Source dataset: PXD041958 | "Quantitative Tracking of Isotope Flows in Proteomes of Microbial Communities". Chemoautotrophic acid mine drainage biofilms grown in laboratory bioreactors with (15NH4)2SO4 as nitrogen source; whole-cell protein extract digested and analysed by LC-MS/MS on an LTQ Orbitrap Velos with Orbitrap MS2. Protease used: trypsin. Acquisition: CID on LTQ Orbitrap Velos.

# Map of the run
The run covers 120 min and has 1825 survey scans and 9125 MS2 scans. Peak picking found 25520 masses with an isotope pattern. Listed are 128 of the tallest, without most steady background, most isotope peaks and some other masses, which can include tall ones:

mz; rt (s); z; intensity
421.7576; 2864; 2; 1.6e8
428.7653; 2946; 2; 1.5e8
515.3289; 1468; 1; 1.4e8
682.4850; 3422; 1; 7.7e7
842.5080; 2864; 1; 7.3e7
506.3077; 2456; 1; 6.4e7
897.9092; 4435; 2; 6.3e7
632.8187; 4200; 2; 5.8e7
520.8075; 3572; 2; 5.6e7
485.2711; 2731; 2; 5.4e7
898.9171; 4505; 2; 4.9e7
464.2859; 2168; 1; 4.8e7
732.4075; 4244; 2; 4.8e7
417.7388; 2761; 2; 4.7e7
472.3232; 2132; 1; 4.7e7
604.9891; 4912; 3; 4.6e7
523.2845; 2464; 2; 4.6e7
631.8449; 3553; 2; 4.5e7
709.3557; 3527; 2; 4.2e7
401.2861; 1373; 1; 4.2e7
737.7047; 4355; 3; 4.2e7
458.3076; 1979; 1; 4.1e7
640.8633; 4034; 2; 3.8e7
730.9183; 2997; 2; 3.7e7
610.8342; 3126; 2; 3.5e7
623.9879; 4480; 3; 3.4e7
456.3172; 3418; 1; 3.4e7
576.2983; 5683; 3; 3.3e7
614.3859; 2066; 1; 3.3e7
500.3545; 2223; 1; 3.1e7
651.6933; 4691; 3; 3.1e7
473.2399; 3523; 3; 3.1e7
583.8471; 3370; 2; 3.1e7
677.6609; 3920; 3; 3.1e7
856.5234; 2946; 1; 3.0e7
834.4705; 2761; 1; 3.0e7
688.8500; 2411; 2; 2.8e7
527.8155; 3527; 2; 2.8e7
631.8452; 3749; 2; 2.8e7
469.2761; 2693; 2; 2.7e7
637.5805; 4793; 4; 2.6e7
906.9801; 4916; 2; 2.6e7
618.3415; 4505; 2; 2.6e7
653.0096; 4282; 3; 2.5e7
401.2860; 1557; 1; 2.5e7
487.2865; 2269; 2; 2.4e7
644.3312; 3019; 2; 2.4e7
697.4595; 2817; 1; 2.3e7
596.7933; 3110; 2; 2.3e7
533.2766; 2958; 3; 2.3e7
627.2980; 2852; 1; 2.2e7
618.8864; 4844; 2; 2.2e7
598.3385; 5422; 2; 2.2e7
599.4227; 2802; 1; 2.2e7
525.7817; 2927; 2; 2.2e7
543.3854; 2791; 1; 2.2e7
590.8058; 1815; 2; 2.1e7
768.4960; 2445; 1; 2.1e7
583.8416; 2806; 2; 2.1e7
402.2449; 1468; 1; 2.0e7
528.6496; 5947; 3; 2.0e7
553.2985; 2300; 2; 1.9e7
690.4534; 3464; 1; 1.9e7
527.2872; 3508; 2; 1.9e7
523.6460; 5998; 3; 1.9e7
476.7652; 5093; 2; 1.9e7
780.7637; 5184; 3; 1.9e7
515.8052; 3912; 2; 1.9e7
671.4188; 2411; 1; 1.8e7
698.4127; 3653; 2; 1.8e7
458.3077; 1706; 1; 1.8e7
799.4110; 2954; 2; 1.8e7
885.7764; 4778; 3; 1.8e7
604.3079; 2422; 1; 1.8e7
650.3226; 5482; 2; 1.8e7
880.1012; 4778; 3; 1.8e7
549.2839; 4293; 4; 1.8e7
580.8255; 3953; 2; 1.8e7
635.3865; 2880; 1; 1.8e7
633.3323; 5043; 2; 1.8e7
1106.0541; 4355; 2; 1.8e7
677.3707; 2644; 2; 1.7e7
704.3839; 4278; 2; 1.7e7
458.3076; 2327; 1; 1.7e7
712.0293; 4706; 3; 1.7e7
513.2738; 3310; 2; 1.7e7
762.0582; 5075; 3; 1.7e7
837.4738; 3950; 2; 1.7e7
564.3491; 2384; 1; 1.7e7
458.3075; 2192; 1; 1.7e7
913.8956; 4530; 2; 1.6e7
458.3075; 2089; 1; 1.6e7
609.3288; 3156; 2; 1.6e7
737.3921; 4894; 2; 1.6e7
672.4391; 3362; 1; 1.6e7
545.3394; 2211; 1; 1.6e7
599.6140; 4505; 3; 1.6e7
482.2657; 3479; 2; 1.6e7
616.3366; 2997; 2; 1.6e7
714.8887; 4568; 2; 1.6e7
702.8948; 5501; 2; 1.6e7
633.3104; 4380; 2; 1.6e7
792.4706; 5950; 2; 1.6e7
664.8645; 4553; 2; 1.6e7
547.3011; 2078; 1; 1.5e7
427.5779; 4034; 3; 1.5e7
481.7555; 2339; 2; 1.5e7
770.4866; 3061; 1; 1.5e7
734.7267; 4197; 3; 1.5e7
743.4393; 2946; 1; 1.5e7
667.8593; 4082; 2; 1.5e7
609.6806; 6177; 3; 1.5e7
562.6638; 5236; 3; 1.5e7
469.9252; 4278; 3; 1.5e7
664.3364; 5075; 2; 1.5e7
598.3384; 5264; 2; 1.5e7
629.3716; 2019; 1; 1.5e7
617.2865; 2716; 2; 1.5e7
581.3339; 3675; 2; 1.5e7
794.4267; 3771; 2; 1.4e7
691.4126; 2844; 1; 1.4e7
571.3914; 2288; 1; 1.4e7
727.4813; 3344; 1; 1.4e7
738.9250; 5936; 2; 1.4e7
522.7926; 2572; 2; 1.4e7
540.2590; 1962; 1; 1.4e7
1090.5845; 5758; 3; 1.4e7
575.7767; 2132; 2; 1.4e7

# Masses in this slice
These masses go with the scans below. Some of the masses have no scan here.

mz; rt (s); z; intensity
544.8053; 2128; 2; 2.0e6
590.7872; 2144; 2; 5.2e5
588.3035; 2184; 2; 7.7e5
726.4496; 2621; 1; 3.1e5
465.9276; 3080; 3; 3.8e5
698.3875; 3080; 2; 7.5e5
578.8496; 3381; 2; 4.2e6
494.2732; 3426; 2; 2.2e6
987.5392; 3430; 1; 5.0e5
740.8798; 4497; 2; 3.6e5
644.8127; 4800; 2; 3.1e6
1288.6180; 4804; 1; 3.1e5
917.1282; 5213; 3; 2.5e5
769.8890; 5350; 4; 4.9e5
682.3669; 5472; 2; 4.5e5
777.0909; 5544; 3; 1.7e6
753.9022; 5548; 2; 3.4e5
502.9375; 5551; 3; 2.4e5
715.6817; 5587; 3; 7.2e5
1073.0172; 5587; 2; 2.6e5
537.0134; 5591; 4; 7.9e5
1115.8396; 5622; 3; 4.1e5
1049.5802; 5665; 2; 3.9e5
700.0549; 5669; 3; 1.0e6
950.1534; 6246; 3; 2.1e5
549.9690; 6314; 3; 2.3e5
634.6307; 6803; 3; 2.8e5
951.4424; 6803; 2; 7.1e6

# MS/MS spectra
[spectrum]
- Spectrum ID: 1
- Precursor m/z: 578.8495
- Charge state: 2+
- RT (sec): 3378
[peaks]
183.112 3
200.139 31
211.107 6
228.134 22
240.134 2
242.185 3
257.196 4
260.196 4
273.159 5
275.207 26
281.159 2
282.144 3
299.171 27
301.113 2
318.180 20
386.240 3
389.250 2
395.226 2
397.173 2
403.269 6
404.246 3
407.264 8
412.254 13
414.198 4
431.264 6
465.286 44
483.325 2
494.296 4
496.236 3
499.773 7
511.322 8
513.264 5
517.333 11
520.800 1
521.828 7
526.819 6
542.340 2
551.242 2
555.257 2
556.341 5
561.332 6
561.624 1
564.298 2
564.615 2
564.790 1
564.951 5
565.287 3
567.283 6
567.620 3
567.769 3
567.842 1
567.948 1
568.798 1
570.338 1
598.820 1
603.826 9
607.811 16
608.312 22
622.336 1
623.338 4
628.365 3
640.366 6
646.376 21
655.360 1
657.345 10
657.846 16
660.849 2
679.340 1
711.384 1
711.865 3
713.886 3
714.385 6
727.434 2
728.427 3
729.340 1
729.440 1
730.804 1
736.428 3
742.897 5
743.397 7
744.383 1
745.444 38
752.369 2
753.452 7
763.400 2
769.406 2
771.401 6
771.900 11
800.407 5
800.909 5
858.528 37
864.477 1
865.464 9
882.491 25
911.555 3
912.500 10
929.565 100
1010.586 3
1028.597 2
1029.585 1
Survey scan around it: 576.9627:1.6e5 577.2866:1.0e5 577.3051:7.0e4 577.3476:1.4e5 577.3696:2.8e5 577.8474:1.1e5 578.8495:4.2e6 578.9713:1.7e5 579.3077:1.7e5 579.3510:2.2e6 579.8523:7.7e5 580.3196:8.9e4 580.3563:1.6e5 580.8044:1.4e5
Peptide candidates: {"NIALVEIQ[Deamidated]KK": "high, 98%"}
Fragment assignments:
200.139  a_2
211.107  b_2-NH3
228.134  b_2
257.196  y_2-H2O
275.207  y_2
281.159  b_3-H2O
282.144  b_3-NH3
299.171  b_3
386.240  y_3-H2O
395.226  b_4-NH3
404.246  y_3
412.254  b_4
465.286  y_8 2+
483.325  a_5
494.296  b_5-NH3
511.322  b_5
517.333  y_4
521.828  y_9 2+
570.338  p-NH3 2+
623.338  b_6-NH3
628.365  y_5-H2O
640.366  b_6
646.376  y_5
727.434  y_6-H2O
736.428  b_7-NH3
745.444  y_6
753.452  b_7
858.528  y_7
864.477  b_8-H2O
865.464  b_8-NH3
882.491  b_8
911.555  y_8-H2O
929.565  y_8
1010.586  b_9

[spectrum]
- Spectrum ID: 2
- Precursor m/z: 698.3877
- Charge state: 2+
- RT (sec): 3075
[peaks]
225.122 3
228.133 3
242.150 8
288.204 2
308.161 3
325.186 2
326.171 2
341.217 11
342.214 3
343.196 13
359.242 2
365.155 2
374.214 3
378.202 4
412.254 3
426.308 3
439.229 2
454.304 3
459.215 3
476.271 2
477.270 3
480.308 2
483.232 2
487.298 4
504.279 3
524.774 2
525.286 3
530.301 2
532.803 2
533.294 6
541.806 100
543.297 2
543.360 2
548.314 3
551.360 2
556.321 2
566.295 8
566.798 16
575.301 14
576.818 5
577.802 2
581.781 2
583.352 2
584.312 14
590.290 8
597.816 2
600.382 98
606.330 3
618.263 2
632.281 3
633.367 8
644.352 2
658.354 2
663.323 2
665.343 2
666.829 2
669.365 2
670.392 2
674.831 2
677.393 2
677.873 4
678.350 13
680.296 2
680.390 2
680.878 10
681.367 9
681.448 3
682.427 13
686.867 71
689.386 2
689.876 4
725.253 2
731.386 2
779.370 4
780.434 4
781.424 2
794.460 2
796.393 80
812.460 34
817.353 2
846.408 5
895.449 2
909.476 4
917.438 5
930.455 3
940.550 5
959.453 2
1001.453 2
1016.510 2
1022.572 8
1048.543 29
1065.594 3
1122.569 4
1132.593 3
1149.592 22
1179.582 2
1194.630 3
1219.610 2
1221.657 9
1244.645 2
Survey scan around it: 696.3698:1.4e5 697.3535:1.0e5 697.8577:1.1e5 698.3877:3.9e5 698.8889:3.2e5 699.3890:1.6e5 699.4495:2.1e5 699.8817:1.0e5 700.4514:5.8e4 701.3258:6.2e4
Peptide candidates: {"AIENRPDLLQAR": "high, 99%"}
Fragment assignments:
242.150  internal LQ
326.171  internal PDL
374.214  y_3
476.271  y_8-NH3 2+
483.232  internal NRPD
487.298  y_4
532.803  y_9-H2O 2+
533.294  y_9-NH3 2+
541.806  y_9 2+
556.321  a_5
583.352  y_5-NH3
584.312  b_5
597.816  y_10-NH3 2+
600.382  y_5
606.330  y_10 2+
681.367  b_6
689.386  p-H2O 2+
689.876  p-NH3 2+
779.370  b_7-NH3
796.393  b_7
812.460  y_7
909.476  b_8
1194.630  y_10-NH3
1221.657  b_11

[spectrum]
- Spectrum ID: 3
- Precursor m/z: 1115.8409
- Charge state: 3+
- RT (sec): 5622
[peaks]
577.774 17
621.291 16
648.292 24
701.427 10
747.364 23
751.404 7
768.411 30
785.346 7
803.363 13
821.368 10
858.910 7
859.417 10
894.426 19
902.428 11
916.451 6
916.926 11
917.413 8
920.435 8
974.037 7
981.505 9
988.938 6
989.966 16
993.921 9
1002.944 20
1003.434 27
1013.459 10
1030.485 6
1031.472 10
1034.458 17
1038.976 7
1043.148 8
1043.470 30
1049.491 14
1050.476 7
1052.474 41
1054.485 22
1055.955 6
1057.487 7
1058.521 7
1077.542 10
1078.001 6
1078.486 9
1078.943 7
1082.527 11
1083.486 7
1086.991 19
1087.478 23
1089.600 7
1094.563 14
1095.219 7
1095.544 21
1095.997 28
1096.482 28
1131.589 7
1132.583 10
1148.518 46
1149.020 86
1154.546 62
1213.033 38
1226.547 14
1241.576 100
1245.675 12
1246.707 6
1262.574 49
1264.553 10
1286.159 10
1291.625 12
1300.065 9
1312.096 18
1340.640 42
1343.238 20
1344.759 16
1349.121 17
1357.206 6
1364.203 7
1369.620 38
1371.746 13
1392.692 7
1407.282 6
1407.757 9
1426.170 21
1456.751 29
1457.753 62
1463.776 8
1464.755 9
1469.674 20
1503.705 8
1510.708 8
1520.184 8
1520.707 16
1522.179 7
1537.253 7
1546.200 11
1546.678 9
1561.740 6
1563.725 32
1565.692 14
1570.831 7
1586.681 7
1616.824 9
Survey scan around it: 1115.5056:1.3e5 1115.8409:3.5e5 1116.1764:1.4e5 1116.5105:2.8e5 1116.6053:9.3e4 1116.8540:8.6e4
Peptide candidates: {"SMSTSLDVVEGMQ[Deamidated]FDRGYVSPYFVTDQER picked at isotope +1": "fairly high, 90%"}
Fragment assignments:
577.774  y_9 2+
621.291  y_10 2+
648.292  y_5
747.364  y_6
803.363  b_8-H2O
821.368  b_8
858.910  y_14 2+
859.417  y_14 2+ M+1
894.426  y_7
902.428  b_9-H2O
916.451  y_15 2+
920.435  b_9
989.966  y_16 2+
993.921  b_18-H2O 2+
1002.944  b_18 2+
1031.472  b_10-H2O
1043.470  b_19-H2O 2+
1049.491  b_10
1052.474  b_19 2+
1054.485  y_17 2+
1057.487  y_8
1086.991  b_20-H2O 2+
1087.478  b_20-NH3 2+
1095.997  b_20 2+
1148.518  y_19 2+
1149.020  y_19 2+ M+1
1154.546  y_9
1213.033  y_20 2+
1241.576  y_10
1262.574  y_21 2+
1312.096  y_22 2+
1340.640  y_11
1349.121  b_24 2+
1369.620  y_23 2+
1426.170  y_24 2+
1469.674  y_25 2+
1503.705  y_12
1520.184  y_26 2+
1563.725  y_27 2+

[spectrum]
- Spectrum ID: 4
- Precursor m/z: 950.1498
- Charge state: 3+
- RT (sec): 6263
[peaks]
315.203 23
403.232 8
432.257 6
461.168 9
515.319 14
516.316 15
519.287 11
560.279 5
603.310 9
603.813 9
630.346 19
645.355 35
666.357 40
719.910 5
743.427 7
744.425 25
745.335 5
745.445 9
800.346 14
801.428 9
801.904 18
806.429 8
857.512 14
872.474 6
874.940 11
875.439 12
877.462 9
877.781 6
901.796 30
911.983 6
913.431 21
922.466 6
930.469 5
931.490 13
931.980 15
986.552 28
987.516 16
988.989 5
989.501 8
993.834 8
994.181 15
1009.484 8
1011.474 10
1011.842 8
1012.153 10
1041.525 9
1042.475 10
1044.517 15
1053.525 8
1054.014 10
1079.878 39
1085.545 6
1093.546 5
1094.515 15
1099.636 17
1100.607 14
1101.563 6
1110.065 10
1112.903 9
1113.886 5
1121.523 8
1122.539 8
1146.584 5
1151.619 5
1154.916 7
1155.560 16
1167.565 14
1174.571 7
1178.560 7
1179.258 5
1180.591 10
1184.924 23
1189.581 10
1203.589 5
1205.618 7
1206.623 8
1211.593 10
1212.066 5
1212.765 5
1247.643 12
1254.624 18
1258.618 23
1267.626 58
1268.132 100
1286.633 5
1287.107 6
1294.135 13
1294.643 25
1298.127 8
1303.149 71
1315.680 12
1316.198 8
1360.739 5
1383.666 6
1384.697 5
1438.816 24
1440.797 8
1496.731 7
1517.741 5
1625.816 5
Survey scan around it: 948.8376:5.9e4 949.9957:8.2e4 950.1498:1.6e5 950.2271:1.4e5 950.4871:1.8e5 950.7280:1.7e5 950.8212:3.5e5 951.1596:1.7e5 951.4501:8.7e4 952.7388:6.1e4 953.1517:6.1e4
Peptide candidates: {"EIFTNAEEKEPSIIFIDEIDSIAPK": "fairly high, 90%"}
Fragment assignments:
315.203  y_3
515.319  y_5
630.346  y_6
743.427  y_7
872.474  y_8
874.940  b_15 2+
875.439  b_15 2+ M+1
922.466  b_16-H2O 2+
931.490  b_16 2+
987.516  y_9
988.989  b_17 2+
1044.517  b_9-H2O
1053.525  b_18 2+
1101.563  b_19-NH3 2+
1110.065  b_19 2+
1167.565  b_20 2+
1247.643  y_11
1258.618  b_22-H2O 2+
1267.626  b_22 2+
1268.132  b_22 2+ M+1
1294.135  b_23-H2O 2+
1294.643  b_23-NH3 2+
1303.149  b_23 2+
1360.739  y_12

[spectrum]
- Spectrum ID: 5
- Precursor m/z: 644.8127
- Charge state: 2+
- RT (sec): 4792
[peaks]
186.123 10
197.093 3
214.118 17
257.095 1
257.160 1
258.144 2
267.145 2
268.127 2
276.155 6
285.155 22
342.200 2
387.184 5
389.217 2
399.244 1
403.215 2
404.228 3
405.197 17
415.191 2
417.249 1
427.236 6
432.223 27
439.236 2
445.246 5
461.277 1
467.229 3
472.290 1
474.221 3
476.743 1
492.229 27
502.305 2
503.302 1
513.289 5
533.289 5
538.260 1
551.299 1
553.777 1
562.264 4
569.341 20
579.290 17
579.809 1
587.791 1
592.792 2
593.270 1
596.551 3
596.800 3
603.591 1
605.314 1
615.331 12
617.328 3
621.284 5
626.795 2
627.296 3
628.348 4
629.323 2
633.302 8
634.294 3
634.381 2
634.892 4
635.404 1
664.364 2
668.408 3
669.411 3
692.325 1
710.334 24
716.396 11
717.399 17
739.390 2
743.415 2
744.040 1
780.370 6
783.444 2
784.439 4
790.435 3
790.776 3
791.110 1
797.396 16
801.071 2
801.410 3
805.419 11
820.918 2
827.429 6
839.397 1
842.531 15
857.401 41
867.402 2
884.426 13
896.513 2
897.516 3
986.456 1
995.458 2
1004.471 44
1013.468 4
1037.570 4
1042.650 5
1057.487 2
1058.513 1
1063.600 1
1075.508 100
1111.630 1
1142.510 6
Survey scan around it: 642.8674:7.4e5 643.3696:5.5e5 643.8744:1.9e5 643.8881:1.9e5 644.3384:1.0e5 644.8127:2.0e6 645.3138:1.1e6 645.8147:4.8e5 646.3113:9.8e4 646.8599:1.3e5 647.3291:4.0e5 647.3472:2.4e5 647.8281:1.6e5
Peptide candidates: {"NVAFFAFSEEK": "high, 99%"}
Fragment assignments:
186.123  a_2
197.093  b_2-NH3
214.118  b_2
257.160  a_3
258.144  y_2-H2O
267.145  b_3-H2O
268.127  b_3-NH3
276.155  y_2
285.155  b_3
387.184  y_3-H2O
404.228  a_4
405.197  y_3
432.223  b_4
474.221  y_4-H2O
492.229  y_4
538.260  y_9 2+
551.299  a_5
562.264  b_5-NH3
579.290  b_5
587.791  y_10 2+
621.284  y_5-H2O
633.302  b_6-NH3
692.325  y_6-H2O
710.334  y_6
780.370  b_7-NH3
797.396  b_7
839.397  y_7-H2O
857.401  y_7
867.402  b_8-NH3
884.426  b_8
986.456  y_8-H2O
995.458  b_9-H2O
1004.471  y_8
1013.468  b_9
1057.487  y_9-H2O
1075.508  y_9
1142.510  b_10

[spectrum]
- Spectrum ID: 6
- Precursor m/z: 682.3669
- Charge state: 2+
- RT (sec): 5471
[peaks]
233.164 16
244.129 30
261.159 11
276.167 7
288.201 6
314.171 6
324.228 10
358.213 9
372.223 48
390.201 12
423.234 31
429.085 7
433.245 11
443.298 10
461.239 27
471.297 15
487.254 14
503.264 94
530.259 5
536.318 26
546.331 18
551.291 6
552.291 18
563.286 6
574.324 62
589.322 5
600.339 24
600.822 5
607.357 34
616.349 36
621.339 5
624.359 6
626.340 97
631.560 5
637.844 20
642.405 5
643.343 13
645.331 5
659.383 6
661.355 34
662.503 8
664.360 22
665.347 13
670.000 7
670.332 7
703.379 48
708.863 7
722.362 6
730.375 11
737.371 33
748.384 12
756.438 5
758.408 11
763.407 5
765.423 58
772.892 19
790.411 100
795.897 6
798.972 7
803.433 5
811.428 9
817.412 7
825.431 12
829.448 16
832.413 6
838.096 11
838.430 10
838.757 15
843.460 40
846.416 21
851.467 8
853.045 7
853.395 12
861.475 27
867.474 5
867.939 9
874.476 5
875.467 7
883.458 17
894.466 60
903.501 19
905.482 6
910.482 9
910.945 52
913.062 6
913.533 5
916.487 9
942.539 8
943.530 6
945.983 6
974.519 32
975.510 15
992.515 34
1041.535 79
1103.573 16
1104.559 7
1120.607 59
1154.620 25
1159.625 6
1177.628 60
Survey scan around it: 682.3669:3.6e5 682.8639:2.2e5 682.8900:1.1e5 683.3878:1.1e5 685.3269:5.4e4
Peptide candidates: {"FLEALSSIMKGPA": "high, 99%"}
Fragment assignments:
233.164  a_2
244.129  y_3
261.159  b_2
314.171  internal LEA
372.223  y_4
390.201  b_3
433.245  a_4
461.239  b_4
503.264  y_5
546.331  a_5
552.291  y_11 2+
574.324  b_5
589.322  b_11 2+
616.349  y_6
637.844  b_12 2+
643.343  b_6-H2O
661.355  b_6
703.379  y_7
730.375  b_7-H2O
748.384  b_7
790.411  y_8
843.460  b_8-H2O
861.475  b_8
903.501  y_9
992.515  b_9
1103.573  y_11
1120.607  b_10
1159.625  b_11-H2O
1177.628  b_11

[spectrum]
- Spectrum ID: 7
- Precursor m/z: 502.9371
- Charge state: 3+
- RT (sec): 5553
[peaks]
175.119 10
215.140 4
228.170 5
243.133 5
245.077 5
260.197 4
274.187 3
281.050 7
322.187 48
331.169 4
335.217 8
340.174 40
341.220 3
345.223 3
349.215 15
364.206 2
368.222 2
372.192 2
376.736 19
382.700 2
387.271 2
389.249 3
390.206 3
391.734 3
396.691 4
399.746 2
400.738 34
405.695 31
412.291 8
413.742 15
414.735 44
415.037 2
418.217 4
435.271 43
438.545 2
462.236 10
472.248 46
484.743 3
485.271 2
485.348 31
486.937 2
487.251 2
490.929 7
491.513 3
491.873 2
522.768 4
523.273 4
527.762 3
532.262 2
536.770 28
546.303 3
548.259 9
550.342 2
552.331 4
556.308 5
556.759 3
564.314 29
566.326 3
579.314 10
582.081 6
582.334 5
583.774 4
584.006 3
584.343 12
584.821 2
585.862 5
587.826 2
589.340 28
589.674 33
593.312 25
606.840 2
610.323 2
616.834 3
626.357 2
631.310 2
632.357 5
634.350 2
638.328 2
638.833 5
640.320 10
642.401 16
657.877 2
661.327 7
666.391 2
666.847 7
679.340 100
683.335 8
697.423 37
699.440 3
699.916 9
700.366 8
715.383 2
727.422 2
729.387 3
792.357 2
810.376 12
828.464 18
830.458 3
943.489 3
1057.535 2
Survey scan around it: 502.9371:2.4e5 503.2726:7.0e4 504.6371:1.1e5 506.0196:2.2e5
Peptide candidates: {"VKLAGDLMDELFR": "high, 99%"}
Fragment assignments:
175.119  y_1
215.140  internal EL-CO
228.170  b_2
243.133  internal EL
245.077  internal DE
322.187  y_2
331.169  y_5-H2O 2+
340.174  y_5 2+
349.215  b_7 2+
396.691  y_6-H2O 2+
405.695  y_6 2+
412.291  b_4
414.735  b_8 2+
435.271  y_3
462.236  y_7 2+
472.248  b_9 2+
527.762  b_10-H2O 2+
536.770  b_10 2+
546.303  y_4-H2O
548.259  y_9 2+
564.314  y_4
566.326  b_6-H2O
583.774  y_10 2+
584.343  b_6
593.312  b_11 2+
631.310  y_11-H2O 2+
640.320  y_11 2+
661.327  y_5-H2O
666.847  b_12 2+
679.340  y_5
697.423  b_7
810.376  y_6
828.464  b_8
943.489  b_9

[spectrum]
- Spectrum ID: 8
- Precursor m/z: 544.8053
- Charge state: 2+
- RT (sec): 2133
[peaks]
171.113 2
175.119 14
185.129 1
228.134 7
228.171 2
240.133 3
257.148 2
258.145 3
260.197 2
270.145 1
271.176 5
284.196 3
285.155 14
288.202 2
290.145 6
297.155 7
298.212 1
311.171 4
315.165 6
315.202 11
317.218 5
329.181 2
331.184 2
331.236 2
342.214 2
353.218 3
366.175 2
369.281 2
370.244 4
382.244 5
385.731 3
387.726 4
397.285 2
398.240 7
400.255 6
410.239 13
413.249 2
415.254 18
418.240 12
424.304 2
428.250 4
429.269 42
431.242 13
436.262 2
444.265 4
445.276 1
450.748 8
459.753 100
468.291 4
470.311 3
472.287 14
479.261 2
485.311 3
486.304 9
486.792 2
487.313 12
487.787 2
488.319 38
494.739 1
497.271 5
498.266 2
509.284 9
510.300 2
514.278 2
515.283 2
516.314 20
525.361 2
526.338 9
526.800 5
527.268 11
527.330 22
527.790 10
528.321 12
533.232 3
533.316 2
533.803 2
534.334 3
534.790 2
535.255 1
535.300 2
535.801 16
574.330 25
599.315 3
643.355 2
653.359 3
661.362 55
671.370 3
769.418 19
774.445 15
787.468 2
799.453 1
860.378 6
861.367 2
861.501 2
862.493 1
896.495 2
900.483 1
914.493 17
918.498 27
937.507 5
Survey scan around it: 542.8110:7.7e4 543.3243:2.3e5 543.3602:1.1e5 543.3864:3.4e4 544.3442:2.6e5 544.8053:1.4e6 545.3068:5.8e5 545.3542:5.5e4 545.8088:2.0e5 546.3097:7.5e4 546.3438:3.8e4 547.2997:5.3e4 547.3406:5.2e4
Peptide candidates: {"AVGSISGVKDR": "high, 99%"}
Fragment assignments:
171.113  b_2
175.119  y_1
228.134  b_3
228.171  internal VK
240.133  internal GSI-H2O
258.145  internal GSI
290.145  y_2
297.155  b_4-H2O
315.165  b_4
331.184  y_6 2+
387.726  y_7 2+
400.255  a_5
410.239  b_5-H2O
418.240  y_3
428.250  b_5
431.242  y_8 2+
450.748  y_9-H2O 2+
459.753  y_9 2+
497.271  b_6-H2O
509.284  y_10 2+
515.283  b_6
535.801  p-H2O 2+
574.330  y_5
643.355  y_6-H2O
653.359  b_8-H2O
661.362  y_6
671.370  b_8
774.445  y_7
900.483  y_9-H2O
914.493  b_10
918.498  y_9

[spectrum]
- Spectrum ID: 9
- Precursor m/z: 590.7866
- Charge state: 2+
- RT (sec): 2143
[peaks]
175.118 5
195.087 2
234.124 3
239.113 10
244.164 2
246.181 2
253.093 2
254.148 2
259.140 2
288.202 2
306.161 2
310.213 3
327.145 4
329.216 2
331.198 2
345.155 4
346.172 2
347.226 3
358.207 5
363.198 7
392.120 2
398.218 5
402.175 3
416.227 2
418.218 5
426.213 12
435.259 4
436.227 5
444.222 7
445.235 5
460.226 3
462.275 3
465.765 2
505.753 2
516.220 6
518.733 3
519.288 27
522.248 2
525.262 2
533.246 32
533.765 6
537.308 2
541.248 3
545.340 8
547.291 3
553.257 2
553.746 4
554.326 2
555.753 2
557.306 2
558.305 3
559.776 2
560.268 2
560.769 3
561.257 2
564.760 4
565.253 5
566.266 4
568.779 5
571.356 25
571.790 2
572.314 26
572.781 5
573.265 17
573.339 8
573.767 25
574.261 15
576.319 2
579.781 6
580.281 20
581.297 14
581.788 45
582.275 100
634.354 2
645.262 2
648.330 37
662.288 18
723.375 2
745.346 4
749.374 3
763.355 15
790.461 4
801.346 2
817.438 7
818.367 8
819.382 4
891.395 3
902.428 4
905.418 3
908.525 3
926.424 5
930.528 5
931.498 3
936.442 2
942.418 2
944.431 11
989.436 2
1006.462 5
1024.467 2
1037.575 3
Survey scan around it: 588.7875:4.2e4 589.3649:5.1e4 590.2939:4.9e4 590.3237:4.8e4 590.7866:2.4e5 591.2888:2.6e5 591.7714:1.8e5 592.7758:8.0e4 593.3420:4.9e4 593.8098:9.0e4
Peptide candidates: no confident match

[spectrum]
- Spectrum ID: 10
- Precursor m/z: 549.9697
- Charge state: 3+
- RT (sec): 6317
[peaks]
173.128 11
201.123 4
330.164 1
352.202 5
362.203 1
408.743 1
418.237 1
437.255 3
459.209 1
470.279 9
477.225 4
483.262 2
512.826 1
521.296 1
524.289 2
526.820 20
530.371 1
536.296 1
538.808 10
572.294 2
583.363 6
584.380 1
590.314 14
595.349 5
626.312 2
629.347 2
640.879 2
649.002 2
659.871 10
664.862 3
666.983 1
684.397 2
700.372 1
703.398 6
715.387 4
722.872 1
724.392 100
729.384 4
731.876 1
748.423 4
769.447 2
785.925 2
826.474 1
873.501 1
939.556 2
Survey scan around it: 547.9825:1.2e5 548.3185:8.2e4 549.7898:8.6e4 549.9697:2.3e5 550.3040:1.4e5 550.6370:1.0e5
Peptide candidates: {"SIEEIGEFVLDKLR": "medium, 80%", "another sequence or form": "very low, 20%"}
Fragment assignments:
173.128  a_2
201.123  b_2
330.164  b_3
459.209  b_4
483.262  y_12 3+
538.808  y_9 2+
572.294  b_5
595.349  y_10 2+
659.871  y_11 2+
715.387  y_12-H2O 2+
724.392  y_12 2+

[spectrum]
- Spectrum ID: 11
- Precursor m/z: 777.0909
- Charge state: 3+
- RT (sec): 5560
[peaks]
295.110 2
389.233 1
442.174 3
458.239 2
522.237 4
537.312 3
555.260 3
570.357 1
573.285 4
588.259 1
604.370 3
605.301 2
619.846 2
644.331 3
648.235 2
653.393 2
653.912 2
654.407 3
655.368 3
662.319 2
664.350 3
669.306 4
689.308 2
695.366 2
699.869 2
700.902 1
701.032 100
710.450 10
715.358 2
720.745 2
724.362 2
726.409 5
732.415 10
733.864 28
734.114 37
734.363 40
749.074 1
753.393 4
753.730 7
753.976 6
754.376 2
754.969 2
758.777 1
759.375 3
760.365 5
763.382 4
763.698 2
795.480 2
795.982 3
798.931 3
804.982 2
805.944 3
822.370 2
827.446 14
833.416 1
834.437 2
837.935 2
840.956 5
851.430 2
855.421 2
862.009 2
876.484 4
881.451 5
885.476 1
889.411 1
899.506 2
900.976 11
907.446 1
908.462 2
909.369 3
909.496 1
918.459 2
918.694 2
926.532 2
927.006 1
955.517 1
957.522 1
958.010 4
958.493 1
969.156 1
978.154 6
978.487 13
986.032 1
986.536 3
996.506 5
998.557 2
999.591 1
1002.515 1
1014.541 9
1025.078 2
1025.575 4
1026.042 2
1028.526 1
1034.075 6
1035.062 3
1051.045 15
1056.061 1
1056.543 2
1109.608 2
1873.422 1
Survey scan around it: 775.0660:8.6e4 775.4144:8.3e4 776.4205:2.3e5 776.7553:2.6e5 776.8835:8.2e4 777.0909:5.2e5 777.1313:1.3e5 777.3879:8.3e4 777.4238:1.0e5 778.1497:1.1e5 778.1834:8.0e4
Peptide candidates: none found

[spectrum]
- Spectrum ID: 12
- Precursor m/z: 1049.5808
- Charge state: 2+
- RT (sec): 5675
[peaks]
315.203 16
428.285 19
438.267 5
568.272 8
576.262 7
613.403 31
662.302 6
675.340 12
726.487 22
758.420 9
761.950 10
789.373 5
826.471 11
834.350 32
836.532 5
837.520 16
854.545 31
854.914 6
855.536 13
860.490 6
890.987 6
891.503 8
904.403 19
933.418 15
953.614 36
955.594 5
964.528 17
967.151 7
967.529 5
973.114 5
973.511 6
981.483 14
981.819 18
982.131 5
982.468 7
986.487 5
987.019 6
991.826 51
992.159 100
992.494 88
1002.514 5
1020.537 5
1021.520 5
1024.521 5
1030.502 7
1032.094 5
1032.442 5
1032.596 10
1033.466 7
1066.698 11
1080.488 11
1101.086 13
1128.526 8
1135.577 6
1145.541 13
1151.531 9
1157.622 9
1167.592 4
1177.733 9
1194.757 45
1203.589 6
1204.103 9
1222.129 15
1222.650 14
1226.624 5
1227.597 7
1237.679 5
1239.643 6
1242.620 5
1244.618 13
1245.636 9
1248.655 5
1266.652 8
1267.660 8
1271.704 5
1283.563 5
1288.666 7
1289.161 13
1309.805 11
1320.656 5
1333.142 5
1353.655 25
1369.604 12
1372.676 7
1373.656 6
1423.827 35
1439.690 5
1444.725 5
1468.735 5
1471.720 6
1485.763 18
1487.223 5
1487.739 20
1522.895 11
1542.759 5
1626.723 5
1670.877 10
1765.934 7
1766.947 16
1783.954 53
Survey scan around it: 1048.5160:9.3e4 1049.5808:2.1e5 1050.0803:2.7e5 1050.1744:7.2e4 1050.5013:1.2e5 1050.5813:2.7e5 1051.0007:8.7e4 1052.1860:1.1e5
Peptide candidates: {"GIFEEVNDQIVQLGKLPAK": "high, 99%"}
Fragment assignments:
315.203  y_3
428.285  y_4
576.262  b_5
613.403  y_6
675.340  b_6
726.487  y_7
761.950  y_14 2+
789.373  b_7
826.471  y_15 2+
837.520  y_8-NH3
854.545  y_8
890.987  y_16 2+
904.403  b_8
953.614  y_9
964.528  y_17 2+
967.529  b_18-H2O 2+
1066.698  y_10
1128.526  b_10-NH3
1145.541  b_10
1177.733  y_11-NH3
1194.757  y_11
1227.597  b_11-NH3
1244.618  b_11
1372.676  b_12
1423.827  y_13
1468.735  b_13-NH3
1485.763  b_13
1522.895  y_14
1670.877  b_15
1765.934  b_16-H2O
1766.947  b_16-NH3
1783.954  b_16

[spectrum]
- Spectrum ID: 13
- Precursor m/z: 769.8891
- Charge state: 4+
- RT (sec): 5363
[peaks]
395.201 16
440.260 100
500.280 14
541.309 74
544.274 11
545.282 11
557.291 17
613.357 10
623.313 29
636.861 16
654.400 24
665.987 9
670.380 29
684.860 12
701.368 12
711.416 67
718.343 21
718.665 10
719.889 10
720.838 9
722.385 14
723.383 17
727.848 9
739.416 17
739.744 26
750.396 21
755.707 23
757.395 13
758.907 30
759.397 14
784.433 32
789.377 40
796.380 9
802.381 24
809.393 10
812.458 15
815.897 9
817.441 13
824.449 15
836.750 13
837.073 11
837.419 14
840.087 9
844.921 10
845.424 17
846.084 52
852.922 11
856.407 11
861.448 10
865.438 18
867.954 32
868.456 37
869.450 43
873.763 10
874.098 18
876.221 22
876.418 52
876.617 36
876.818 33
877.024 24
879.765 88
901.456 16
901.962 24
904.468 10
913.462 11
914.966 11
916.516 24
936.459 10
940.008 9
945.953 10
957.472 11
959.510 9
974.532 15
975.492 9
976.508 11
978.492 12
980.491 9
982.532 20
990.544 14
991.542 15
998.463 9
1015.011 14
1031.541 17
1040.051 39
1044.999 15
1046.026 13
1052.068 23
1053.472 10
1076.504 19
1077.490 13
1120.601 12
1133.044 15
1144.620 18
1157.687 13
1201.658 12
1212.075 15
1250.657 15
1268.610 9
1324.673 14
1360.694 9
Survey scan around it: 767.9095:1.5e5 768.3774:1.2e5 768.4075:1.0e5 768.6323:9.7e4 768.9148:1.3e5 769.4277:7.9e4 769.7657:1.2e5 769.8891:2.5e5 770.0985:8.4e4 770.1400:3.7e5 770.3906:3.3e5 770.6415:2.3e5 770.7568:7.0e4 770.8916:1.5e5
Peptide candidates: {"VFQ[Deamidated]GEREMAADNKLLGEFDLTGITPAPR": "low, 40%", "VFQGEREMAADN[Deamidated]KLLGEFDLTGITPAPR": "very low, 25%", "another sequence or form": "very low, 35%"}
The peaks do not settle the modification site.
Fragment assignments (first sequence):
440.260  y_4
541.309  y_5
654.400  y_6
711.416  y_7
718.343  b_6
755.707  b_20 3+
789.377  b_21 3+
812.458  y_8
846.084  b_23 3+
879.765  b_24 3+
936.459  b_17-H2O 2+
1076.504  b_19 2+
1133.044  b_20 2+
1212.075  b_22 2+
1268.610  b_23 2+

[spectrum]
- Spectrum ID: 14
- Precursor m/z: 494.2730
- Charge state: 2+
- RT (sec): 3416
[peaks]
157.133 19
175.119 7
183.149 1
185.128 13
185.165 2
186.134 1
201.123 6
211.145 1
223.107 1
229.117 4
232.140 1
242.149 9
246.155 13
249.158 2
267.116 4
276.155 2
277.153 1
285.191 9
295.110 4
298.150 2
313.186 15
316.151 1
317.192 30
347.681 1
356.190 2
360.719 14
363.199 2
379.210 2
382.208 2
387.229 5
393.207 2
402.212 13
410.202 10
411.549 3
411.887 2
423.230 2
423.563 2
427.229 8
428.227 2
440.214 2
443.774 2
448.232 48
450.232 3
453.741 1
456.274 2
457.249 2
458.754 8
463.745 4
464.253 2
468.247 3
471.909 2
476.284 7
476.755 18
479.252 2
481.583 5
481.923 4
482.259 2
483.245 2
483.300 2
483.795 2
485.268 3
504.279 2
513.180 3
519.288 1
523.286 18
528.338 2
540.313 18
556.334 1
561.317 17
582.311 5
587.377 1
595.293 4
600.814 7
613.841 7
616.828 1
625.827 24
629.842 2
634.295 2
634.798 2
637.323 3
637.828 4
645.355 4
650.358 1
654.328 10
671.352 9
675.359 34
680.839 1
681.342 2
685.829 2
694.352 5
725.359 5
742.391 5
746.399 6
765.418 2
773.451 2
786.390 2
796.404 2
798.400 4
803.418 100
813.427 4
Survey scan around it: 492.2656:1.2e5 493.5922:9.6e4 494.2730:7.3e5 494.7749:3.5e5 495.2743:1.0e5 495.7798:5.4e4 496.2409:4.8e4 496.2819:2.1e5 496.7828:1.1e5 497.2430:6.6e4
Peptide candidates: {"ALGANLMAAR": "high, 99%"}
Fragment assignments:
157.133  a_2
175.119  y_1
185.128  b_2
242.149  b_3
246.155  y_2
285.191  a_4
313.186  b_4
317.192  y_3
356.190  internal LGAN
402.212  y_8 2+
410.202  b_5-NH3
427.229  b_5
448.232  y_4
458.754  y_9 2+
485.268  p-H2O 2+
523.286  b_6-NH3
540.313  b_6
561.317  y_5
654.328  b_7-NH3
671.352  b_7
675.359  y_6
725.359  b_8-NH3
742.391  b_8
746.399  y_7
786.390  y_8-NH3
796.404  b_9-NH3
803.418  y_8
813.427  b_9

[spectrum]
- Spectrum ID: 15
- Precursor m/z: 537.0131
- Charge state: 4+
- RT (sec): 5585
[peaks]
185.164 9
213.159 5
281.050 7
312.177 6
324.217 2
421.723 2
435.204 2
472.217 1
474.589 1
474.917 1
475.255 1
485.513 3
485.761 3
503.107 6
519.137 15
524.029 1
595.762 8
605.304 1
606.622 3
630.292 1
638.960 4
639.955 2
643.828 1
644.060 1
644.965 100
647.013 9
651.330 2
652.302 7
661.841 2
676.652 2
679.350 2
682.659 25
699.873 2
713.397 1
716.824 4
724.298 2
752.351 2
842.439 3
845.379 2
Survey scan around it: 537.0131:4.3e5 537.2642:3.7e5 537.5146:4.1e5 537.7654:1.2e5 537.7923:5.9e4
Peptide candidates: {"VIDKWAQ[Deamidated]ITEHVADEMMK": "high, 99%"}
Fragment assignments:
185.164  a_2
213.159  b_2
421.723  b_7 2+
435.204  y_11 3+
474.589  b_12 3+
595.762  y_10 2+
606.622  y_15 3+
644.965  y_16 3+
652.302  y_11 2+
661.841  b_11 2+
682.659  y_17 3+
713.397  b_6
716.824  y_12 2+
724.298  y_6
842.439  b_7
845.379  y_14 2+

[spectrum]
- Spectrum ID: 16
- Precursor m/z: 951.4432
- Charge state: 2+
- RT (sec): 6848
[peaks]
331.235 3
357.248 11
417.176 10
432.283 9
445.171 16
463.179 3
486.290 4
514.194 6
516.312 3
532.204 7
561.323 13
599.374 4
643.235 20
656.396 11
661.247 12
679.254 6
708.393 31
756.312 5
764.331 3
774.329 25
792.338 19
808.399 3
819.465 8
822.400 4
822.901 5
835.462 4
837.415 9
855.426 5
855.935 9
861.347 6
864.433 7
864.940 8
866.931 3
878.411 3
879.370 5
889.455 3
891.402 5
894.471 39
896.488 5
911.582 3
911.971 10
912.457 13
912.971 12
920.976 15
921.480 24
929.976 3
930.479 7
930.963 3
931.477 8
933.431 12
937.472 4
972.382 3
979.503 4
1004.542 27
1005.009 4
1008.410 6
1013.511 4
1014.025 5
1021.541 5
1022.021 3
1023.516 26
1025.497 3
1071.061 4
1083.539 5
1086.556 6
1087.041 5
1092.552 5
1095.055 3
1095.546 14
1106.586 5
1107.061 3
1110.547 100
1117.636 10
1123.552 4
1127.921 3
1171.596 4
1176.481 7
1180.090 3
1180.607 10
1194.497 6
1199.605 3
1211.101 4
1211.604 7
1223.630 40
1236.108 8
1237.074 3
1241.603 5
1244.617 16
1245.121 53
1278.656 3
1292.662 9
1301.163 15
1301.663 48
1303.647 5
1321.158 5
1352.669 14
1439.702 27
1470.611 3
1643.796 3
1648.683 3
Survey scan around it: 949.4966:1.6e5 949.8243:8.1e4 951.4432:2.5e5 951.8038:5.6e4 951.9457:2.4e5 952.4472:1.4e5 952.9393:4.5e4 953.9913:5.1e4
Peptide candidates: {"EEGFSEISEWFETLAK": "high, 99%"}
Fragment assignments:
331.235  y_3
432.283  y_4
445.171  b_4-H2O
463.179  b_4
532.204  b_5-H2O
561.323  y_5
661.247  b_6-H2O
679.254  b_6
708.393  y_6
774.329  b_7-H2O
792.338  b_7
822.400  y_14 2+
822.901  y_14 2+ M+1
878.411  y_15-NH3 2+
879.370  b_8
894.471  y_7
1008.410  b_9
1023.516  y_8
1092.552  y_9-H2O
1110.547  y_9
1176.481  b_10-H2O
1194.497  b_10
1223.630  y_10
1352.669  y_11
1439.702  y_12
1470.611  b_12
1643.796  y_14

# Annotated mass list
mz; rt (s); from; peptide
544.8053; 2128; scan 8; AVGSISGVKDR
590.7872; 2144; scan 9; unlabelled
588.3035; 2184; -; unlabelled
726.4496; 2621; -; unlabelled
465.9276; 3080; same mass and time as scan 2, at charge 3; AIENRPDLLQAR
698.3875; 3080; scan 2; AIENRPDLLQAR
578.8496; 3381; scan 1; NIALVEIQ[Deamidated]KK
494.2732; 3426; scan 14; ALGANLMAAR
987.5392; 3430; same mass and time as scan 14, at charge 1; ALGANLMAAR
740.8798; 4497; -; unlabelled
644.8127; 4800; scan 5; NVAFFAFSEEK
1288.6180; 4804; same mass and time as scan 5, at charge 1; NVAFFAFSEEK
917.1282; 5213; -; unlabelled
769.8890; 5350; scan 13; VFQ[Deamidated]GEREMAADNKLLGEFDLTGITPAPR (only a guess)
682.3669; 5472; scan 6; FLEALSSIMKGPA
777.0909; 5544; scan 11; unlabelled
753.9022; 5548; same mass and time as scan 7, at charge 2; VKLAGDLMDELFR
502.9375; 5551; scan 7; VKLAGDLMDELFR
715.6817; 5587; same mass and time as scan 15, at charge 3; VIDKWAQ[Deamidated]ITEHVADEMMK
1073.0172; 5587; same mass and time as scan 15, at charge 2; VIDKWAQ[Deamidated]ITEHVADEMMK
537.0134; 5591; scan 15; VIDKWAQ[Deamidated]ITEHVADEMMK
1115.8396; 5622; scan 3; SMSTSLDVVEGMQ[Deamidated]FDRGYVSPYFVTDQER picked at isotope +1
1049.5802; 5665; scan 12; GIFEEVNDQIVQLGKLPAK
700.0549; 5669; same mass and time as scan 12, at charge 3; GIFEEVNDQIVQLGKLPAK
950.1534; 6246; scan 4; EIFTNAEEKEPSIIFIDEIDSIAPK
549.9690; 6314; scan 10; SIEEIGEFVLDKLR (uncertain)
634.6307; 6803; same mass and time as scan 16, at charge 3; EEGFSEISEWFETLAK
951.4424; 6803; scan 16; EEGFSEISEWFETLAK